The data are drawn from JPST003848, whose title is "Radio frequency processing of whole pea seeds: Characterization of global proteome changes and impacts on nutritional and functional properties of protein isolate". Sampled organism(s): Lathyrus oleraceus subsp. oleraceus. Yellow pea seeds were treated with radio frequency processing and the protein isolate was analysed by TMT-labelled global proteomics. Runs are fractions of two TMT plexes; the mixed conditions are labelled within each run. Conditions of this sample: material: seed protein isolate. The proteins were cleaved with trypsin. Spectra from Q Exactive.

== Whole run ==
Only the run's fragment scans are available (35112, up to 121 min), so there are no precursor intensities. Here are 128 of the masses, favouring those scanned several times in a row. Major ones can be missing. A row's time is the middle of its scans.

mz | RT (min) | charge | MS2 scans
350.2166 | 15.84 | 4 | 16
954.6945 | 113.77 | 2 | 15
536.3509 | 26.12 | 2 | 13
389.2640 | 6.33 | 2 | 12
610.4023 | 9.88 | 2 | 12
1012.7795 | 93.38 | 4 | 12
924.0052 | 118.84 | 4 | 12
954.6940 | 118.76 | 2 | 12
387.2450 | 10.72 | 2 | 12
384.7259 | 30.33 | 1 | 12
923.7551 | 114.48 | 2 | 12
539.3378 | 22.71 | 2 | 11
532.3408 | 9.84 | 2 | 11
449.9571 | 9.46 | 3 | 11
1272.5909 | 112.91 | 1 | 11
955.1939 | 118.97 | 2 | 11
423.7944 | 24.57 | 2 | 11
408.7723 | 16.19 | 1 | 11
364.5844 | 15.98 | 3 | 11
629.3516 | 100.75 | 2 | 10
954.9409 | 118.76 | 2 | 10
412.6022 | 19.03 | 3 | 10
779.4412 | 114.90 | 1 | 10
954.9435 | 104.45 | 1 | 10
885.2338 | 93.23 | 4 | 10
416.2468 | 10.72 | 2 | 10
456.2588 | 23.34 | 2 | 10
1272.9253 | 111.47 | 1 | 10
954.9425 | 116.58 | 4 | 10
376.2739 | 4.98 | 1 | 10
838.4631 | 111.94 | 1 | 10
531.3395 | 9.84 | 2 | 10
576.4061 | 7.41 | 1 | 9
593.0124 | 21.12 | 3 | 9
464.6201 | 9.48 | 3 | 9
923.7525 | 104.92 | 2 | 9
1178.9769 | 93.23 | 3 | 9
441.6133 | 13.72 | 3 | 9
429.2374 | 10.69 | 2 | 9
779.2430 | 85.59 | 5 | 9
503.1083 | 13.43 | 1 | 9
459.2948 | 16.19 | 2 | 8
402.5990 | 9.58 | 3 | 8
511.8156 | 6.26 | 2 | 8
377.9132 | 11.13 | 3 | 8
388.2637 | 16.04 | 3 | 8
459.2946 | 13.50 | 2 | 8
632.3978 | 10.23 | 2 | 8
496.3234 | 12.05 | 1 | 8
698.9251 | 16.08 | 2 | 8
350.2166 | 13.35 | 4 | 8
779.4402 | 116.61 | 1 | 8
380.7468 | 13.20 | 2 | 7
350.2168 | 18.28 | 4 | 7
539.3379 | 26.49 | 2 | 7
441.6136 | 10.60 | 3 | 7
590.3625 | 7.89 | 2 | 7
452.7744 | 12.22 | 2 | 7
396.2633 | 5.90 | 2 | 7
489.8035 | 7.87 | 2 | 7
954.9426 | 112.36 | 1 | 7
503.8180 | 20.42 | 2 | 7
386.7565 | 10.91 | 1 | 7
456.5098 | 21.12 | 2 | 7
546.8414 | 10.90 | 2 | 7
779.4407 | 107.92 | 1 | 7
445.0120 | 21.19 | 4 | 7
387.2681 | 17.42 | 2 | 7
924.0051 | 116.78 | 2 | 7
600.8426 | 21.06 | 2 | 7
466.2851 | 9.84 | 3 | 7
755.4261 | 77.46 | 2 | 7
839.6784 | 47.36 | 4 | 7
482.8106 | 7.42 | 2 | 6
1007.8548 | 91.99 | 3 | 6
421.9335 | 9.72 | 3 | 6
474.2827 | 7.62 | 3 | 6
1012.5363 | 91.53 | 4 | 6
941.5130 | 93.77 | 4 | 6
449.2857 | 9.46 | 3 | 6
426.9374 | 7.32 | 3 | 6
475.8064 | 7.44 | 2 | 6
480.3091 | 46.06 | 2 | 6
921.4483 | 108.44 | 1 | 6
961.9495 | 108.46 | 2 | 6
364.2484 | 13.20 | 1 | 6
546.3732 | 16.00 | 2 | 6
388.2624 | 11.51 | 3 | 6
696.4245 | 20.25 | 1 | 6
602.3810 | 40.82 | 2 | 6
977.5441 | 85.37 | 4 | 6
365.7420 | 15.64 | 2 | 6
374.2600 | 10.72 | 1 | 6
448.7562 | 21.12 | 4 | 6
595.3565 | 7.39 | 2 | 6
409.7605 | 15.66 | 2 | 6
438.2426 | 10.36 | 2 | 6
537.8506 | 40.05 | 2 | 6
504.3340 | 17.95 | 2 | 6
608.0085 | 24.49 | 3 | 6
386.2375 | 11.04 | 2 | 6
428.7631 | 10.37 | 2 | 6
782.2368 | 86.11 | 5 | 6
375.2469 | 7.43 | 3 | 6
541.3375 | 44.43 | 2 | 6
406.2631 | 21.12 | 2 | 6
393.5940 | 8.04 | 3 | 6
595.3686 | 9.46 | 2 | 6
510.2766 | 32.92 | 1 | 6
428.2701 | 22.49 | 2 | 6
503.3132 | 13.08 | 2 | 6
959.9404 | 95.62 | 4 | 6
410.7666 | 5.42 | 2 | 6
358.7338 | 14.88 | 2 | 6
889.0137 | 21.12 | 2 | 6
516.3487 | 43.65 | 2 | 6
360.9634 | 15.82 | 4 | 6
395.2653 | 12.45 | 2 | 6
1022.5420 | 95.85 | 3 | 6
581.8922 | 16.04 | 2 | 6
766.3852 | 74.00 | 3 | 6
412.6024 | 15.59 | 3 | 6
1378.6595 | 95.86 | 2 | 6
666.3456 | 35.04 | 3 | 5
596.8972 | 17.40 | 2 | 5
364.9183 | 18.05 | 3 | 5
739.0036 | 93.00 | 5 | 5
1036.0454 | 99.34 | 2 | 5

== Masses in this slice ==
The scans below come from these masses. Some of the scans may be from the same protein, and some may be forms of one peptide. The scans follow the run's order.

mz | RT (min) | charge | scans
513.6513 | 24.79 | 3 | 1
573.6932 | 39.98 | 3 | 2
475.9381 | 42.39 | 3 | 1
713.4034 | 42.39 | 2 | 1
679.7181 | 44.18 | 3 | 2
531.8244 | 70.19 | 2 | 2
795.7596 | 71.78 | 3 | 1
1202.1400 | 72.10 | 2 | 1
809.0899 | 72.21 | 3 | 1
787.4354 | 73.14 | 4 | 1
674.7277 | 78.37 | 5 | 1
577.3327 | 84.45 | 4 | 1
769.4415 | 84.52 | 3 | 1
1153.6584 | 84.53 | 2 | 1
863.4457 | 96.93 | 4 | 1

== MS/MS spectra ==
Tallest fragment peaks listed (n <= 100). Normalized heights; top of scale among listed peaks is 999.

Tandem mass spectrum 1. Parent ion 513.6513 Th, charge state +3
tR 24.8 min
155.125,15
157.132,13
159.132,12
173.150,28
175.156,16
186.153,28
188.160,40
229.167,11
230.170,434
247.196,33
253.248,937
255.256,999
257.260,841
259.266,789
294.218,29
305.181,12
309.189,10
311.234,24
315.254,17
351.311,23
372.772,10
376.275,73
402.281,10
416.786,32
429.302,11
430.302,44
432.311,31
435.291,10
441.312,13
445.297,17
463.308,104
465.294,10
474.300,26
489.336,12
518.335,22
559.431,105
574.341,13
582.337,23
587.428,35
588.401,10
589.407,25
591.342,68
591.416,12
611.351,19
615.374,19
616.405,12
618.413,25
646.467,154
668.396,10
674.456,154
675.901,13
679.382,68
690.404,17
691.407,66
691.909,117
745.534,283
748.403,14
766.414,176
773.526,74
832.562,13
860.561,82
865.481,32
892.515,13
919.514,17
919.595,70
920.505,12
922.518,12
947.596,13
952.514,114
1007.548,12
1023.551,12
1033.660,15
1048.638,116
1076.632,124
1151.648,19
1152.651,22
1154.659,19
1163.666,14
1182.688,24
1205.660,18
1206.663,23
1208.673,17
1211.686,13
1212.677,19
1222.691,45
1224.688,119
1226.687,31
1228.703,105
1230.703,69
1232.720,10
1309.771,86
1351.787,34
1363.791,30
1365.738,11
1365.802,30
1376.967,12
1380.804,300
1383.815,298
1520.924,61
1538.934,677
Candidate: [TMT6plex]-K[TMT6plex]SVSSESK[TMT6plex] (secure, 99%)
Source protein: Cupin type-1 domain-containing protein (KIW84_056028, A0A9D4X1R0)
Assigned peaks: whole tag 230.170 | b1^2+ 294.218 | y1 376.275 | y2-H2O 445.297 | y2 463.308 | b5-H2O^2+ 465.294 | b5^2+ 474.300 | a1 559.431 | y3-H2O 574.341 | b7^2+ 582.337 | b1 587.428 | a2 646.467 | b2 674.456 | y4 679.382 | a3 745.534 | y5-H2O 748.403 | y5 766.414 | b3 773.526 | a4 832.562 | b4 860.561 | y6 865.481 | a5 919.595 | b5 947.596 | y7 952.514 | a6 1048.638 | b6 1076.632 | b7 1163.666 | p 1538.934

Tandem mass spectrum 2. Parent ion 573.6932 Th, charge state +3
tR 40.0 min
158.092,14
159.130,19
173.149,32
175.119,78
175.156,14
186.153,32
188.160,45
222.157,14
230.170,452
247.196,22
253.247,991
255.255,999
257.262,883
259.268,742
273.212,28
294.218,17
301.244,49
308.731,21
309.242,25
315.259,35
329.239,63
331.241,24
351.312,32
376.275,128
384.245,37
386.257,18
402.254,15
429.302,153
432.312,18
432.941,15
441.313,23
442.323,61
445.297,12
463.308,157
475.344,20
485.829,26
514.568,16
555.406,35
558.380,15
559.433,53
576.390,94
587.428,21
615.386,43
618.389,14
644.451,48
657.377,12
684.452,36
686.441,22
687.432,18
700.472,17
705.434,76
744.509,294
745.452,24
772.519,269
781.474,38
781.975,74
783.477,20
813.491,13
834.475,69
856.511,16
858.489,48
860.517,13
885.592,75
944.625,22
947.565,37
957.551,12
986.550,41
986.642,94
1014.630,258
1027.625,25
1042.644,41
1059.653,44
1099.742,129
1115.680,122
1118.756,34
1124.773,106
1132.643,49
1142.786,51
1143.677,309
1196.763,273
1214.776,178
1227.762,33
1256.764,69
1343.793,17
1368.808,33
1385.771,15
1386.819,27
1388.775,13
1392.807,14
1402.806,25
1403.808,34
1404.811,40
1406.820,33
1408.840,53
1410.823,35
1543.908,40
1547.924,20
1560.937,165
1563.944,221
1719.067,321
Candidate: [TMT6plex]-K[TMT6plex]GQIEELSK[TMT6plex] (secure, 99%)
Source protein: Cupin type-1 domain-containing protein (KIW84_056028, A0A9D4X1R0)
Assigned peaks: whole tag 230.170 | b1^2+ 294.218 | y1 376.275 | y2-H2O 445.297 | y2 463.308 | y3-H2O 558.380 | a1 559.433 | y3 576.390 | b1 587.428 | b2 644.451 | y4 705.434 | a3 744.509 | y5 834.475 | b4 885.592 | y6 947.565 | a5 986.642 | b5 1014.630 | a6 1115.680 | y8 1132.643 | b6 1143.677 | b7 1256.764 | b8 1343.793 | p 1719.067

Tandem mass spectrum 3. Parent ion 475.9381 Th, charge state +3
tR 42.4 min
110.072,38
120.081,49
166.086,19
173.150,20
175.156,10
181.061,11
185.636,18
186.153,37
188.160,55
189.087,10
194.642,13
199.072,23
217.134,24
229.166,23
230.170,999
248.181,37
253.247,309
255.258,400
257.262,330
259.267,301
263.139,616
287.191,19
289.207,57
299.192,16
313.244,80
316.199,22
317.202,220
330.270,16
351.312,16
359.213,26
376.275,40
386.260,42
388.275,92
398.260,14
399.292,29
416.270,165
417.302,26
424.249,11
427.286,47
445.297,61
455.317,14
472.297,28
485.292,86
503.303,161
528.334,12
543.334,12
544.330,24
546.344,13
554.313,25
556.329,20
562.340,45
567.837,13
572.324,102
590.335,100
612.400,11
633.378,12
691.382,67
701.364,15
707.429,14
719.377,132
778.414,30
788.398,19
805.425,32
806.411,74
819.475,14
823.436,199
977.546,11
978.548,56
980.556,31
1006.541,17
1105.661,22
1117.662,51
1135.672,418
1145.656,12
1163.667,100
Candidate: [TMT6plex]-SVSSESK[TMT6plex]PF (secure, 99%)
Source protein: Cupin type-1 domain-containing protein (KIW84_056028, A0A9D4X1R0)
Assigned peaks: immonium F 120.081 | y1 166.086 | whole tag 230.170 | y2 263.139 | a1 289.207 | b1 317.202 | a2 388.275 | b2-H2O 398.260 | b2 416.270 | b3-H2O 485.292 | b3 503.303 | a4 562.340 | b4-H2O 572.324 | b4 590.335 | a5 691.382 | b5-H2O 701.364 | y4 707.429 | b5 719.377 | a6 778.414 | b6-H2O 788.398 | b6 806.411 | a7 1135.672 | b7-H2O 1145.656 | b7 1163.667

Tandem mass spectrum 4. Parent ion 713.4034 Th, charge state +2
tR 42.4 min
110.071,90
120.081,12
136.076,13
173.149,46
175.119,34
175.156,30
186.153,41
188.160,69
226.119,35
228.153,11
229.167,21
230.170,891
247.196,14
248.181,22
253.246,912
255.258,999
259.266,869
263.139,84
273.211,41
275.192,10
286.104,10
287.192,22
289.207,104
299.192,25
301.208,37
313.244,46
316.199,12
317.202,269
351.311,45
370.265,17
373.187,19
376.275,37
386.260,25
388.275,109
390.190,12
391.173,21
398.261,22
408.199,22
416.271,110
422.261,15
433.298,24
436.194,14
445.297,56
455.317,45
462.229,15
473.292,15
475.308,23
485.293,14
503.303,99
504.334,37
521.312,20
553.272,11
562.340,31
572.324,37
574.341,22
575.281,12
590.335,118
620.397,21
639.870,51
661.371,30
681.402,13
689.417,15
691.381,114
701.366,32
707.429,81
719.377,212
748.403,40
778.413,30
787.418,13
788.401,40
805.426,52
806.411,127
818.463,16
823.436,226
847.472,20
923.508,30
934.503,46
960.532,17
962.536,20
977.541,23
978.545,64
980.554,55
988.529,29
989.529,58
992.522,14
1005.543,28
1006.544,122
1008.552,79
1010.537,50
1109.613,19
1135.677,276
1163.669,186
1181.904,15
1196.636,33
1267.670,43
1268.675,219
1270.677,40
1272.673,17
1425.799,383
The same neutral mass as scan 3, at another charge and at about the same time. Recurring here: that scan's b2, b3, b4, b5, b6, b7, y2 and y4.
Candidate: [TMT6plex]-SVSSESK[TMT6plex]PF (secure, 99%)
Source protein: Cupin type-1 domain-containing protein (KIW84_056028, A0A9D4X1R0)
Assigned peaks: immonium F 120.081 | whole tag 230.170 | y2 263.139 | a1 289.207 | b1 317.202 | a2 388.275 | b2-H2O 398.261 | b2 416.271 | a3 475.308 | b3-H2O 485.293 | b3 503.303 | a4 562.340 | b4-H2O 572.324 | int ESK[TMT6plex] 574.341 | b4 590.335 | y3 620.397 | int SESK[TMT6plex] 661.371 | y4-H2O 689.417 | a5 691.381 | b5-H2O 701.366 | y4 707.429 | b5 719.377 | a6 778.413 | b6-H2O 788.401 | b6 806.411 | y5-H2O 818.463 | y6 923.508 | y7-H2O 992.522 | y7 1010.537 | y8 1109.613 | a7 1135.677 | b7 1163.669 | p 1425.799

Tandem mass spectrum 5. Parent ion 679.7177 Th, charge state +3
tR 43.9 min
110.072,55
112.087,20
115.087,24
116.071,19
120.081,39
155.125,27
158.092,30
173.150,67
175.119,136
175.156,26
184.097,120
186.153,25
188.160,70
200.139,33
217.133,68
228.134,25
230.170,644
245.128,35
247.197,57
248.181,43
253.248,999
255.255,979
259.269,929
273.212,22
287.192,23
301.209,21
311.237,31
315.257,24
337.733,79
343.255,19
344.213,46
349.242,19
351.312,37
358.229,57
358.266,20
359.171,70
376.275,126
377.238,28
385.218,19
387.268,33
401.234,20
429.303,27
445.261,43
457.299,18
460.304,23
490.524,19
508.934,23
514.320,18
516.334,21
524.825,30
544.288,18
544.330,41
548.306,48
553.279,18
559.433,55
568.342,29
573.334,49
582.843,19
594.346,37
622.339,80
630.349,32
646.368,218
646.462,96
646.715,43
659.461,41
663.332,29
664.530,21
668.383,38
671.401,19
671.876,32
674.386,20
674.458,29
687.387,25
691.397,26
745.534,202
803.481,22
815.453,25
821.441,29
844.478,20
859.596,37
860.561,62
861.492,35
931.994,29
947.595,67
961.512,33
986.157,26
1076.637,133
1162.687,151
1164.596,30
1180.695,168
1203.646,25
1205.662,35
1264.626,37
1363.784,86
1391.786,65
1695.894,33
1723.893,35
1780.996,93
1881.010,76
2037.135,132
Relative to scan 1, this peptide measures about 498.20 Da heavier. The peaks in common include that scan's b2, b4, b5 and b6. Shifted by that mass: scan 1's y2 to 961.512 (y7 here), y5 to 1264.626 (y10 here).
Candidate: [TMT6plex]-K[TMT6plex]SVSSESK[Succinyl]PFNLR (probable, 85%); none of these (outside chance, 15%)
Source protein: Cupin type-1 domain-containing protein (KIW84_056028, A0A9D4X1R0)
Assigned peaks: immonium R-NH3 112.087 | immonium F 120.081 | y1-NH3 158.092 | y1 175.119 | whole tag 230.170 | b2^2+ 337.733 | y3-NH3 385.218 | b3^2+ 387.268 | a1 559.433 | b7-H2O^2+ 573.334 | y5 646.368 | a2 646.462 | b2 674.458 | b8-H2O^2+ 687.387 | a3 745.534 | b4 860.561 | b5 947.595 | y7 961.512 | b6 1076.637 | y10 1264.626 | a8 1363.784 | b8 1391.786 | p 2037.135

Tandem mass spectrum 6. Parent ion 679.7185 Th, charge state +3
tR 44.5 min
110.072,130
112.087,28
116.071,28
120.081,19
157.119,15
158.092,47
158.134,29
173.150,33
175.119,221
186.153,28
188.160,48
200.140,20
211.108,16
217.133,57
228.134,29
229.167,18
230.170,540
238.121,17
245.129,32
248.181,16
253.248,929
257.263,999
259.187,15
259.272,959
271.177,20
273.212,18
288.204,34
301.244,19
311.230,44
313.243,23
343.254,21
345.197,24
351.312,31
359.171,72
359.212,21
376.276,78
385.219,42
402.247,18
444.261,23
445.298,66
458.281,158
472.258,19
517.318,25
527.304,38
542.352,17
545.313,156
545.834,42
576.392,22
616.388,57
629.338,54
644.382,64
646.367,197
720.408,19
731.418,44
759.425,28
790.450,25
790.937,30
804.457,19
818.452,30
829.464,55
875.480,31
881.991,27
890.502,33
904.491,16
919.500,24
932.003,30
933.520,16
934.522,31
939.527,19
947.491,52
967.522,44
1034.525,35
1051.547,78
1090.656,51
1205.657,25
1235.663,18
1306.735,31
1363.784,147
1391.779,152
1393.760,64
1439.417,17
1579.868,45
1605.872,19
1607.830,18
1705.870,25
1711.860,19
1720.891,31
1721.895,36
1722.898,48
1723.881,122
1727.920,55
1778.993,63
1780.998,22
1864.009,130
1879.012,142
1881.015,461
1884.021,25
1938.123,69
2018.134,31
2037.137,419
Same precursor as scan 5. A modification may sit on another residue here, which would move the fragments between the two sites. Recurring here: that scan's b8, y1 and y5.
Candidate: [TMT6plex]-K[Succinyl]SVSSESK[TMT6plex]PFNLR (probable, 90%)
Source protein: Cupin type-1 domain-containing protein (KIW84_056028, A0A9D4X1R0)
Assigned peaks: immonium R-NH3 112.087 | immonium F 120.081 | y1-NH3 158.092 | y1 175.119 | whole tag 230.170 | y2-NH3 271.177 | y2 288.204 | int PFN 359.171 | y3-NH3 385.219 | y3 402.247 | b1 458.281 | int PFNL 472.258 | a2 517.318 | b2-H2O 527.304 | int SK[TMT6plex]P 542.352 | b2 545.313 | y7^2+ 545.834 | a3 616.388 | y5-NH3 629.338 | b3 644.382 | y5 646.367 | b4 731.418 | a5 790.450 | b5 818.452 | b11^2+ 875.480 | a6 919.500 | b6 947.491 | b7 1034.525 | y7 1090.656 | y9 1306.735 | a8 1363.784 | b8 1391.779 | y10 1393.760 | y12 1579.868 | p 2037.137

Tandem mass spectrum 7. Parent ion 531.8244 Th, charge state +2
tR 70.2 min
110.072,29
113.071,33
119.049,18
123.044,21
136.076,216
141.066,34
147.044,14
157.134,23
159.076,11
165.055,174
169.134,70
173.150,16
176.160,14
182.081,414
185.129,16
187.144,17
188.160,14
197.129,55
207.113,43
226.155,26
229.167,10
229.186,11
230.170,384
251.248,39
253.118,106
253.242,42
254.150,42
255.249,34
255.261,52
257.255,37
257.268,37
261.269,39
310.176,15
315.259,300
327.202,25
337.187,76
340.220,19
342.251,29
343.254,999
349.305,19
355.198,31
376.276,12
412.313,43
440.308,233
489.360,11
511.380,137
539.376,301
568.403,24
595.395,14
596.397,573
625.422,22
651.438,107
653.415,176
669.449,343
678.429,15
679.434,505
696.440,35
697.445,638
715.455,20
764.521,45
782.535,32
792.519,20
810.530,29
Candidate: [TMT6plex]-LPVGTIAY (secure, 99%)
Source protein: Cupin type-1 domain-containing protein (KIW84_056028, A0A9D4X1R0)
Assigned peaks: immonium Y 136.076 | int GT-H2O 141.066 | int IA-CO 157.134 | int GT 159.076 | int PV-CO 169.134 | y1 182.081 | int IA 185.129 | int PV 197.129 | whole tag 230.170 | y2 253.118 | int PVG 254.150 | a1 315.259 | b1 343.254 | int PVGT 355.198 | a2 412.313 | b2 440.308 | a3 511.380 | b3 539.376 | a4 568.403 | b4 596.397 | a5 669.449 | b5-H2O 679.434 | b5 697.445 | a6 782.535 | b6-H2O 792.519 | b6 810.530

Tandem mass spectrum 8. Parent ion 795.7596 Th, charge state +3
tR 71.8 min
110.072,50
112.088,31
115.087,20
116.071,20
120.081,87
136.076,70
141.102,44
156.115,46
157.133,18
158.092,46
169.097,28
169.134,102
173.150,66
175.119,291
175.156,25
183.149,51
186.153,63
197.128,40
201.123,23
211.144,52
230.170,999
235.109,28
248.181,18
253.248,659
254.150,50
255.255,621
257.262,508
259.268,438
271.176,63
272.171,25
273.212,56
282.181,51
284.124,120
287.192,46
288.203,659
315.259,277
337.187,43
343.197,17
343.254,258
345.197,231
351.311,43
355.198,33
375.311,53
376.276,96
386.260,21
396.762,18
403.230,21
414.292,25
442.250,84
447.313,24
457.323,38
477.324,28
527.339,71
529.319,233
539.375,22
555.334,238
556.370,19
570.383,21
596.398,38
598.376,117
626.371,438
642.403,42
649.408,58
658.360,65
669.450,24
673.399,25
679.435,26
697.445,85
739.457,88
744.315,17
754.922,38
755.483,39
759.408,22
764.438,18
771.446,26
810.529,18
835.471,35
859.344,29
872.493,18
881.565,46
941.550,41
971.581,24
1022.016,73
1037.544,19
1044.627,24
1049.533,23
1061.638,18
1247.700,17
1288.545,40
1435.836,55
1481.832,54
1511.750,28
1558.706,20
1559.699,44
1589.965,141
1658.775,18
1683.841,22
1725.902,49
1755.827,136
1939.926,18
Candidate: [TMT6plex]-LPVGTIAYLVNRDD[Dehydrated]DEDLR (outside chance, 30%); [TMT6plex]-LPVGTIAYLVNRDDD[Dehydrated]EDLR (outside chance, 30%); [TMT6plex]-LPVGTIAYLVNRD[Dehydrated]DDEDLR (outside chance, 10%); [TMT6plex]-LPVGTIAYLVNRDDDE[Dehydrated]DLR (outside chance, 10%); none of these (outside chance, 20%)
Too few site-determining ions to place the modification firmly.
Source protein: Cupin type-1 domain-containing protein (KIW84_056028, A0A9D4X1R0)
Assigned peaks, taking the likeliest candidate: immonium R-NH3 112.088 | immonium Y 136.076 | y1-NH3 158.092 | y1 175.119 | whole tag 230.170 | int PVG 254.150 | y2-NH3 271.176 | y2 288.203 | a1 315.259 | int GTIA 343.197 | b1 343.254 | int PVGT 355.198 | y3 403.230 | b3 539.375 | b4 596.398 | a5 669.450 | b5-H2O 679.435 | b5 697.445 | y6 744.315 | b6 810.529 | y7 859.344 | b7 881.565 | y18^2+ 1022.016 | b8 1044.627 | b17^2+ 1049.533 | y13-NH3 1558.706

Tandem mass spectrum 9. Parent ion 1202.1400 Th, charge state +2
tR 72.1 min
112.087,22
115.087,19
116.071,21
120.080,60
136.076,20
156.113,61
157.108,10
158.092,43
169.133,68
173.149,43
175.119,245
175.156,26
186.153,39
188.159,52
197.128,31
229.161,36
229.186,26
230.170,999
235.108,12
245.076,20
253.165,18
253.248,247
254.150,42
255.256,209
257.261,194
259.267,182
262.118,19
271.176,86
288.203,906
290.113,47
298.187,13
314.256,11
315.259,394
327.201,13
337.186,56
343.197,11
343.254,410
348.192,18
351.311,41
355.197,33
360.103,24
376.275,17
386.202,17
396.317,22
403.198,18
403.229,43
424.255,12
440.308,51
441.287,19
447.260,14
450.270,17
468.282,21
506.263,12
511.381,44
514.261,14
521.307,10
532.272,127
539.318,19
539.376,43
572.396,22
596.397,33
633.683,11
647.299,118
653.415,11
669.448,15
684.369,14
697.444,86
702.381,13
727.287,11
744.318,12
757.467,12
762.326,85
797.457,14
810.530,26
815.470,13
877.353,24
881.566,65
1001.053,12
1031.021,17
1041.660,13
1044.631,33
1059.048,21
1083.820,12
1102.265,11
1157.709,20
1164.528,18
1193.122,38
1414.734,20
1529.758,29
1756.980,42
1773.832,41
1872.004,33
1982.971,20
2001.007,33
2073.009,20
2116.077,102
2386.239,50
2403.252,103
Against scan 7, this peptide measures about 1340.63 Da heavier. Recurring here: scan 7's b1, b2, b3, b4, b5 and b6.
Candidate: [TMT6plex]-LPVGTIAYLVNRDDDEDLR (secure, 99%)
Source protein: Cupin type-1 domain-containing protein (KIW84_056028, A0A9D4X1R0)
Assigned peaks: immonium R-NH3 112.087 | immonium Y 136.076 | y1-H2O 157.108 | y1-NH3 158.092 | int PV-CO 169.133 | y1 175.119 | int PV 197.128 | whole tag 230.170 | int AY 235.108 | int DE 245.076 | int PVG 254.150 | y2-NH3 271.176 | y2 288.203 | a1 315.259 | int LVN 327.201 | int GTIA 343.197 | b1 343.254 | int IAY 348.192 | int PVGT 355.197 | int DDE 360.103 | y3-NH3 386.202 | y3 403.229 | b2 440.308 | int AYLV 447.260 | int PVGTI 468.282 | a3 511.381 | y4-H2O 514.261 | y4 532.272 | int PVGTIA 539.318 | b3 539.376 | b4 596.397 | y5 647.299 | a5 669.448 | b5 697.444 | y6-H2O 744.318 | y6 762.326 | b6 810.530 | y7 877.353 | b7 881.566 | y18^2+ 1031.021 | b8 1044.631 | b9 1157.709 | b14 1756.980 | b15 1872.004 | b17 2116.077

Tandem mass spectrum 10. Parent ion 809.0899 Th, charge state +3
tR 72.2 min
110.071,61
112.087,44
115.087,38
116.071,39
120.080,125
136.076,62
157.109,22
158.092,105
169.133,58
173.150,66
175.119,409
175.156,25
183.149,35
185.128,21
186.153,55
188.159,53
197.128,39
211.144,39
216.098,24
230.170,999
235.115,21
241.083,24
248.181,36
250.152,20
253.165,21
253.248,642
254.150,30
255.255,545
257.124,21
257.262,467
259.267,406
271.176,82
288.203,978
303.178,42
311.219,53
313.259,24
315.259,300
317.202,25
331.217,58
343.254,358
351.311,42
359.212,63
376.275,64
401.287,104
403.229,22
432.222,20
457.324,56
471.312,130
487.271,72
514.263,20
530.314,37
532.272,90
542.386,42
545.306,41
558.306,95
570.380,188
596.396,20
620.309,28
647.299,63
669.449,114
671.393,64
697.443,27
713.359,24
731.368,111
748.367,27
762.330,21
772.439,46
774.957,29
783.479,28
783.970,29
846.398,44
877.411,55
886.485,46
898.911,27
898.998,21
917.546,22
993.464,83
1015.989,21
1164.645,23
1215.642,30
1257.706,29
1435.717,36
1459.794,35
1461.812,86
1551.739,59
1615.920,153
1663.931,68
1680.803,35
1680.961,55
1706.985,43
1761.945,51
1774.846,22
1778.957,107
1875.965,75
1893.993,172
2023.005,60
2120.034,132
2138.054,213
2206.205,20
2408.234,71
Compared with scan 9, the neutral mass is about 21.98 Da heavier. Shared peaks include that scan's b4, b5, y1, y2, y3, y4, y5 and y6. Moved by the same mass: scan 9's b14 to 1778.957, b15 to 1893.993, b17 to 2138.054.
Candidate: [TMT6plex]-LPVGTIAYLVNRDDDEDLR with a sodium ion in place of a proton (+21.982 Da) (unlocalised) (probable, 90%)
Source protein: Cupin type-1 domain-containing protein (KIW84_056028, A0A9D4X1R0)
Assigned peaks: immonium R-NH3 112.087 | immonium Y 136.076 | y1-H2O 157.109 | y1-NH3 158.092 | y1 175.119 | whole tag 230.170 | int PVG 254.150 | y2-NH3 271.176 | y2 288.203 | a1 315.259 | b1 343.254 | y3 403.229 | y4-H2O 514.263 | y4 532.272 | b4 596.396 | y5 647.299 | a5 669.449 | b5 697.443 | y6 762.330 | b13 1663.931 | b14-NH3 1761.945 | b14 1778.957 | b15-H2O 1875.965 | b15 1893.993 | b17-H2O 2120.034 | b17 2138.054

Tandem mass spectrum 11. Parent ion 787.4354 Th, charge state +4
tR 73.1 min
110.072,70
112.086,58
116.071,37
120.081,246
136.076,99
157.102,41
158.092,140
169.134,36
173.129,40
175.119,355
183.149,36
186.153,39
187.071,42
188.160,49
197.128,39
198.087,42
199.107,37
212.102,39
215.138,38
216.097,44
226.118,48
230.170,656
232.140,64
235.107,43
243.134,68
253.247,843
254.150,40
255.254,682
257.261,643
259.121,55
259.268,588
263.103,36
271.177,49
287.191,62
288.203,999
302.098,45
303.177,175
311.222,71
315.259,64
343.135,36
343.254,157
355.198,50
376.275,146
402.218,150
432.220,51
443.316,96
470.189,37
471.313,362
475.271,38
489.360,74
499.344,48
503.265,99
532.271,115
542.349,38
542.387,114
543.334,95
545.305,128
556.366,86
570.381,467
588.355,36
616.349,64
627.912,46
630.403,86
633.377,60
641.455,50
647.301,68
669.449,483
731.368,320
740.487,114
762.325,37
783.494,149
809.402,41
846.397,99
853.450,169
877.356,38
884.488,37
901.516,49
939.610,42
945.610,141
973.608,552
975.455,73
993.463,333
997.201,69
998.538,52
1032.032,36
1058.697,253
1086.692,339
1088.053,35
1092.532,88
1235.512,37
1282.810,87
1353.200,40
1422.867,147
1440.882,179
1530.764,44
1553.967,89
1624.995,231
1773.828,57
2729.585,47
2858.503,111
Compared with scan 9, this peptide measures about 743.45 Da heavier. Shared peaks include that scan's y1, y2, y4, y5, y6 and y7. Shifted by that mass: scan 9's b1 to 1086.692 (b6 here), b3 to 1282.810 (b8 here), b5 to 1440.882 (b10 here), b6 to 1553.967 (b11 here), b7 to 1624.995 (b12 here).
Candidate: [TMT6plex]-GDTIK[TMT6plex]LPVGTIAYLVNRDDDEDLR (secure, 99%)
Source protein: Cupin type-1 domain-containing protein (KIW84_056028, A0A9D4X1R0)
Assigned peaks: immonium R-NH3 112.086 | immonium Y 136.076 | y1-NH3 158.092 | y1 175.119 | whole tag 230.170 | int PVG 254.150 | y2-NH3 271.177 | b1 287.191 | y2 288.203 | int PVGT 355.198 | b2 402.218 | a3 475.271 | b3 503.265 | y4 532.271 | a4 588.355 | b4 616.349 | y5 647.301 | y6 762.325 | y7 877.356 | a5 945.610 | b5 973.608 | a6 1058.697 | b6 1086.692 | b8 1282.810 | b10-H2O 1422.867 | b10 1440.882 | b11 1553.967 | b12 1624.995

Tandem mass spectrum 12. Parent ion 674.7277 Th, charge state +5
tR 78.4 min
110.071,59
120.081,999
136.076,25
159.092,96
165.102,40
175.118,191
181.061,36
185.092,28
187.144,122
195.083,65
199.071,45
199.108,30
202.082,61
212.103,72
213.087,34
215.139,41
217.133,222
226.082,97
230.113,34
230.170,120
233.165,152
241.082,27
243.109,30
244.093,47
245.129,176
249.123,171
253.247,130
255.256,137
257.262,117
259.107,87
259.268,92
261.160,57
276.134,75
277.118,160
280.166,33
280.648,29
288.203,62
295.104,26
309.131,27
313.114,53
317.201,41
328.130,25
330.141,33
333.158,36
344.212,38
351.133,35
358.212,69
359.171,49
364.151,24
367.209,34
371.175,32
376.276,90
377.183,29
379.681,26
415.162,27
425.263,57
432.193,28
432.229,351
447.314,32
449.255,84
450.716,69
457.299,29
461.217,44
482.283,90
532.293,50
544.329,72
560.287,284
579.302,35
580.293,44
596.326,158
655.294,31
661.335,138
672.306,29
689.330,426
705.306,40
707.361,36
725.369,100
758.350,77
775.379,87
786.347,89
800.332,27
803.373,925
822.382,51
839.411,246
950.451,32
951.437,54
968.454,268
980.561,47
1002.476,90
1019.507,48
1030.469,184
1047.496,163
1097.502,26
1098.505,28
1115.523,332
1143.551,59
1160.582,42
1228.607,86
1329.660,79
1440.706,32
Candidate: [TMT6plex]-SDQENPFIFESNQFQTLFENENGHIR (secure, 99%)
Source protein: Cupin type-1 domain-containing protein (KIW84_056028, A0A9D4X1R0)
Assigned peaks: immonium H 110.071 | immonium F 120.081 | y1 175.118 | int TL-CO 187.144 | int SN 202.082 | int NP 212.103 | int TL 215.139 | int PF-CO 217.133 | int QT 230.113 | whole tag 230.170 | int FI-CO 233.165 | int NQ 243.109 | int DQ 244.093 | int PF 245.129 | int FE-CO 249.123 | int FE-H2O 259.107 | int FI 261.160 | int QF 276.134 | int FE 277.118 | y2 288.203 | int NGH 309.131 | b1 317.201 | int SNQ 330.141 | int PFI 358.212 | int NPF 359.171 | int FES 364.151 | int FQT 377.183 | y3 425.263 | b2 432.229 | y4 482.283 | a3 532.293 | b3 560.287 | y5-NH3 579.302 | y5 596.326 | a4 661.335 | b4-NH3 672.306 | b4 689.330 | y6-H2O 707.361 | y6 725.369 | a5 775.379 | b5-NH3 786.347 | b5 803.373 | y7-NH3 822.382 | y7 839.411 | y8-H2O 950.451 | y8-NH3 951.437 | y8 968.454 | b7-NH3 1030.469 | b7 1047.496 | y9-H2O 1097.502 | y9-NH3 1098.505 | y9 1115.523 | b8-NH3 1143.551 | b8 1160.582 | y10 1228.607 | y11 1329.660

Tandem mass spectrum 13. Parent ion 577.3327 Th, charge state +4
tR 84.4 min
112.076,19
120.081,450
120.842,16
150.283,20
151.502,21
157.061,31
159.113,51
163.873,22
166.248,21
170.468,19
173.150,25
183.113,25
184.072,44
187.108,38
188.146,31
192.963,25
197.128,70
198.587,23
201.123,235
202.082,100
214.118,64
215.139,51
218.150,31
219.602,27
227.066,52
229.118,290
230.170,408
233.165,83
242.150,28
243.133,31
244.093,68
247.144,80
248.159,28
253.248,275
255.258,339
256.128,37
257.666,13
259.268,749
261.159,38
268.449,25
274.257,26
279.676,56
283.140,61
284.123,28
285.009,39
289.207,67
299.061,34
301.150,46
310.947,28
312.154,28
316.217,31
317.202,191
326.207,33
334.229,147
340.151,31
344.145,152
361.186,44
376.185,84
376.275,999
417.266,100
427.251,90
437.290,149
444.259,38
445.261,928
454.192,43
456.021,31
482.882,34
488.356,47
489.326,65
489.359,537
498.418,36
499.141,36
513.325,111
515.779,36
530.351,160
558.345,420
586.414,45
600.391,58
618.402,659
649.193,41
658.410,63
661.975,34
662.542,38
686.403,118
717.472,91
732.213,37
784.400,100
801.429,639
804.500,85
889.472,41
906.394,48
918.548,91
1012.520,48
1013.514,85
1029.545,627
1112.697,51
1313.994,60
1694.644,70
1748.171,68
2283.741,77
Candidate: [TMT6plex]-SQLQDLDIFVNSVEIK[TMT6plex] (secure, 99%)
Source protein: Cupin type-1 domain-containing protein (KIW84_056028, A0A9D4X1R0)
Assigned peaks: immonium F 120.081 | int SV-CO 159.113 | int NS-H2O 184.072 | int SV 187.108 | int DL-CO 201.123 | int NS 202.082 | int VN 214.118 | int EI-CO 215.139 | int DL 229.118 | whole tag 230.170 | int IF-CO 233.165 | int QL 242.150 | int EI 243.133 | int QD 244.093 | int FV 247.144 | int IF 261.159 | int VNS-H2O 283.140 | a1 289.207 | int VNS 301.150 | b1 317.202 | int DLD 344.145 | int FVN 361.186 | int DIF 376.185 | y1 376.275 | a2 417.266 | b2-H2O 427.251 | b2 445.261 | y2 489.359 | a3 530.351 | b3 558.345 | y3-H2O 600.391 | y3 618.402 | a4 658.410 | b4 686.403 | y4 717.472 | b5-NH3 784.400 | b5 801.429 | y5 804.500 | y6 918.548 | b7-NH3 1012.520 | b7 1029.545

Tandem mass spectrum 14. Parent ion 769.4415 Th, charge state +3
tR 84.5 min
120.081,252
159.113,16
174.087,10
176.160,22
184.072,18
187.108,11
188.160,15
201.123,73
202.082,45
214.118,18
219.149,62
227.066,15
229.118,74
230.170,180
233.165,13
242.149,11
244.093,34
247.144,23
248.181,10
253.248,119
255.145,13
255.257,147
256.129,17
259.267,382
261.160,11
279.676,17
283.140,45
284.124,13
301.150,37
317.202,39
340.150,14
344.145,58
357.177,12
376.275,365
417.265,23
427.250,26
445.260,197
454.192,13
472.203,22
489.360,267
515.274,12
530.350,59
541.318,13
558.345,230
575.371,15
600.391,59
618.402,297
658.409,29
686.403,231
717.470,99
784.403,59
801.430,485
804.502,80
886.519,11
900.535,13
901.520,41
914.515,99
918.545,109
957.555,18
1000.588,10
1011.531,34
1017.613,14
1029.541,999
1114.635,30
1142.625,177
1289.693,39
Same neutral mass as scan 13, at another charge and at about the same time. Shared peaks include that scan's b5, b7, y1, y2, y3, y4, y5 and y6.
Candidate: [TMT6plex]-SQLQDLDIFVNSVEIK[TMT6plex] (secure, 99%)
Source protein: Cupin type-1 domain-containing protein (KIW84_056028, A0A9D4X1R0)
Assigned peaks: immonium F 120.081 | int SV-CO 159.113 | int NS-CO 174.087 | int NS-H2O 184.072 | int SV 187.108 | int DL-CO 201.123 | int NS 202.082 | int VN 214.118 | int FV-CO 219.149 | int DL 229.118 | whole tag 230.170 | int IF-CO 233.165 | int QL 242.149 | int QD 244.093 | int FV 247.144 | int IF 261.160 | int VNS-H2O 283.140 | int VNS 301.150 | b1 317.202 | int DLD 344.145 | int LQD 357.177 | y1 376.275 | a2 417.265 | b2-H2O 427.250 | b2 445.260 | int QDLD 472.203 | y2 489.360 | a3 530.350 | b3-NH3 541.318 | b3 558.345 | y3-H2O 600.391 | y3 618.402 | a4 658.409 | b4 686.403 | y4 717.470 | b5-NH3 784.403 | b5 801.430 | y5 804.502 | a6 886.519 | y6-H2O 900.535 | y6-NH3 901.520 | b6 914.515 | y6 918.545 | y7-NH3 1000.588 | b7-H2O 1011.531 | y7 1017.613 | b7 1029.541 | a8 1114.635 | b8 1142.625 | b9 1289.693

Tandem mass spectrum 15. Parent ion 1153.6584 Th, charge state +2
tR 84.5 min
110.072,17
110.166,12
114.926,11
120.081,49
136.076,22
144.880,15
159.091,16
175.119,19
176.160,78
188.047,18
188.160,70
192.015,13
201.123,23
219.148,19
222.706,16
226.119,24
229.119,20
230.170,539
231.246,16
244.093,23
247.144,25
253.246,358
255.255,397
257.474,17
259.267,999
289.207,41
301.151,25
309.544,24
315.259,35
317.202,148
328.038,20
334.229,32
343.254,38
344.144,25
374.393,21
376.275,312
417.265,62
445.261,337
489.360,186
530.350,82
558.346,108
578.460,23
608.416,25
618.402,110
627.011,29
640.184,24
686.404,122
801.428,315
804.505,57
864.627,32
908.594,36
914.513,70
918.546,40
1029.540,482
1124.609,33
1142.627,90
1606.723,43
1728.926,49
Same neutral mass as scan 14, in a different charge state and at about the same time. Shared peaks include that scan's b6, b7, b8, y1, y2, y3, y5 and y6.
Candidate: [TMT6plex]-SQLQDLDIFVNSVEIK[TMT6plex] (secure, 99%)
Source protein: Cupin type-1 domain-containing protein (KIW84_056028, A0A9D4X1R0)
Assigned peaks: immonium F 120.081 | int DL-CO 201.123 | int FV-CO 219.148 | int DL 229.119 | whole tag 230.170 | int QD 244.093 | int FV 247.144 | a1 289.207 | int VNS 301.151 | b1 317.202 | int DLD 344.144 | y1 376.275 | a2 417.265 | b2 445.261 | y2 489.360 | a3 530.350 | b3 558.346 | y3 618.402 | b4 686.404 | b5 801.428 | y5 804.505 | b6 914.513 | y6 918.546 | b7 1029.540 | b8-H2O 1124.609 | b8 1142.627

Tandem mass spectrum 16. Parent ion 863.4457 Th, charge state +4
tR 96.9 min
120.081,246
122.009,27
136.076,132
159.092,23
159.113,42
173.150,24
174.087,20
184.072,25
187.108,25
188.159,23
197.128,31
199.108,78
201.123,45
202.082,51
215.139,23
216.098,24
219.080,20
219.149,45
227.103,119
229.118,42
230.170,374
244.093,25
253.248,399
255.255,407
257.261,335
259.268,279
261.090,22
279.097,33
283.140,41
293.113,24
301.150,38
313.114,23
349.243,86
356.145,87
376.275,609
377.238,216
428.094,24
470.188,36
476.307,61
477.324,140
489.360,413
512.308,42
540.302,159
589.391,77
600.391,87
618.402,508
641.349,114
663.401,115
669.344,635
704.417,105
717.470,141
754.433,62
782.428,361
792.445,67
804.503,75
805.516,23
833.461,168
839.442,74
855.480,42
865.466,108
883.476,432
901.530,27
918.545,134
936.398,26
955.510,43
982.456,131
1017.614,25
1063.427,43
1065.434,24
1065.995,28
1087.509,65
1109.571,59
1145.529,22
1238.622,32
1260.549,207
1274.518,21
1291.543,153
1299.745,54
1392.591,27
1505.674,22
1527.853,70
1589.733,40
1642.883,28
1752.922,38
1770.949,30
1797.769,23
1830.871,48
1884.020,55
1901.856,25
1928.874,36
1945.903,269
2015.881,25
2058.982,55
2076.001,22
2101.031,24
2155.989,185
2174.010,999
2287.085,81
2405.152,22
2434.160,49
Against scan 14, this peptide measures about 1144.45 Da heavier. Shared peaks include scan 14's y1, y2, y3, y4, y5, y6 and y7. Shifted by that mass: that scan's b5 to 1945.903 (b14 here), b6 to 2058.982 (b15 here), b7 to 2174.010 (b16 here), b8 to 2287.085 (b17 here), b9 to 2434.160 (b18 here).
Candidate: [TMT6plex]-FYEITPEENSQLQDLDIFVNSVEIK[TMT6plex] with a sodium ion in place of a proton (+21.982 Da) (unlocalised) (probable, 90%)
Source protein: Cupin type-1 domain-containing protein (KIW84_056028, A0A9D4X1R0)
Assigned peaks: immonium F 120.081 | immonium Y 136.076 | int SV-CO 159.113 | int NS-CO 174.087 | int NS-H2O 184.072 | int SV 187.108 | int IT-H2O 197.128 | int TP 199.108 | int LD-CO 201.123 | int NS 202.082 | int IT 215.139 | int SQ 216.098 | int PE 227.103 | int LD 229.118 | whole tag 230.170 | int EN 244.093 | int VNS-H2O 283.140 | int YE 293.113 | int VNS 301.150 | a1 349.243 | int PEE 356.145 | y1 376.275 | b1 377.238 | int PEEN 470.188 | y2 489.360 | a2 512.308 | b2 540.302 | y3-H2O 600.391 | y3 618.402 | a3 641.349 | b3 669.344 | y4 717.470 | a4 754.433 | b4 782.428 | y5 804.503 | a5 855.480 | b5-H2O 865.466 | b5 883.476 | y6 918.545 | y7 1017.614 | b7 1109.571 | b8 1238.622 | y12 1642.883 | y13-H2O 1752.922 | y13 1770.949 | y14 1884.020 | b14-NH3 1928.874 | b14 1945.903 | b15 2058.982 | b16-H2O 2155.989 | b16 2174.010 | b17 2287.085 | b18 2434.160

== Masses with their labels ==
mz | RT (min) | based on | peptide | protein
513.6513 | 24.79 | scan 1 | [TMT6plex]-K[TMT6plex]SVSSESK[TMT6plex] | Cupin type-1 domain-containing protein (A0A9D4X1R0)
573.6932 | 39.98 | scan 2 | [TMT6plex]-K[TMT6plex]GQIEELSK[TMT6plex] | Cupin type-1 domain-containing protein (A0A9D4X1R0)
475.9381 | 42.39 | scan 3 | [TMT6plex]-SVSSESK[TMT6plex]PF | Cupin type-1 domain-containing protein (A0A9D4X1R0)
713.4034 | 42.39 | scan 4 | [TMT6plex]-SVSSESK[TMT6plex]PF | Cupin type-1 domain-containing protein (A0A9D4X1R0)
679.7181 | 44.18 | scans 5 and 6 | [TMT6plex]-K[Succinyl]SVSSESK[TMT6plex]PFNLR | Cupin type-1 domain-containing protein (A0A9D4X1R0)
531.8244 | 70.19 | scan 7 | [TMT6plex]-LPVGTIAY | Cupin type-1 domain-containing protein (A0A9D4X1R0)
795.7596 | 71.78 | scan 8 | [TMT6plex]-LPVGTIAYLVNRDD[Dehydrated]DEDLR (site uncertain) | Cupin type-1 domain-containing protein (A0A9D4X1R0)
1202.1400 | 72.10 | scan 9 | [TMT6plex]-LPVGTIAYLVNRDDDEDLR | Cupin type-1 domain-containing protein (A0A9D4X1R0)
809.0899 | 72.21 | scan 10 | [TMT6plex]-LPVGTIAYLVNRDDDEDLR and a sodium ion in place of a proton (+21.982 Da), position not fixed by the fragments | Cupin type-1 domain-containing protein (A0A9D4X1R0)
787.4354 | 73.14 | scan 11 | [TMT6plex]-GDTIK[TMT6plex]LPVGTIAYLVNRDDDEDLR | Cupin type-1 domain-containing protein (A0A9D4X1R0)
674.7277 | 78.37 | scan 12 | [TMT6plex]-SDQENPFIFESNQFQTLFENENGHIR | Cupin type-1 domain-containing protein (A0A9D4X1R0)
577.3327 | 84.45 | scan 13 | [TMT6plex]-SQLQDLDIFVNSVEIK[TMT6plex] | Cupin type-1 domain-containing protein (A0A9D4X1R0)
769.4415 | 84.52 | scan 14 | [TMT6plex]-SQLQDLDIFVNSVEIK[TMT6plex] | Cupin type-1 domain-containing protein (A0A9D4X1R0)
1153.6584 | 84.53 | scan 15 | [TMT6plex]-SQLQDLDIFVNSVEIK[TMT6plex] | Cupin type-1 domain-containing protein (A0A9D4X1R0)
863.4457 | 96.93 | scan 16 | [TMT6plex]-FYEITPEENSQLQDLDIFVNSVEIK[TMT6plex] plus a sodium ion in place of a proton (+21.982 Da), site not determined | Cupin type-1 domain-containing protein (A0A9D4X1R0)

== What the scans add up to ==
- Scans 1, 2, 3, 4, 5, 6, 7, 8, 9, 10, 11, 12, 13, 14, 15 and 16: 10 peptides of Cupin type-1 domain-containing protein (KIW84_056028, A0A9D4X1R0). These scans cover residues 30-55, 122-145, 229-237, 245-257 and 270-294 of its 463 residues.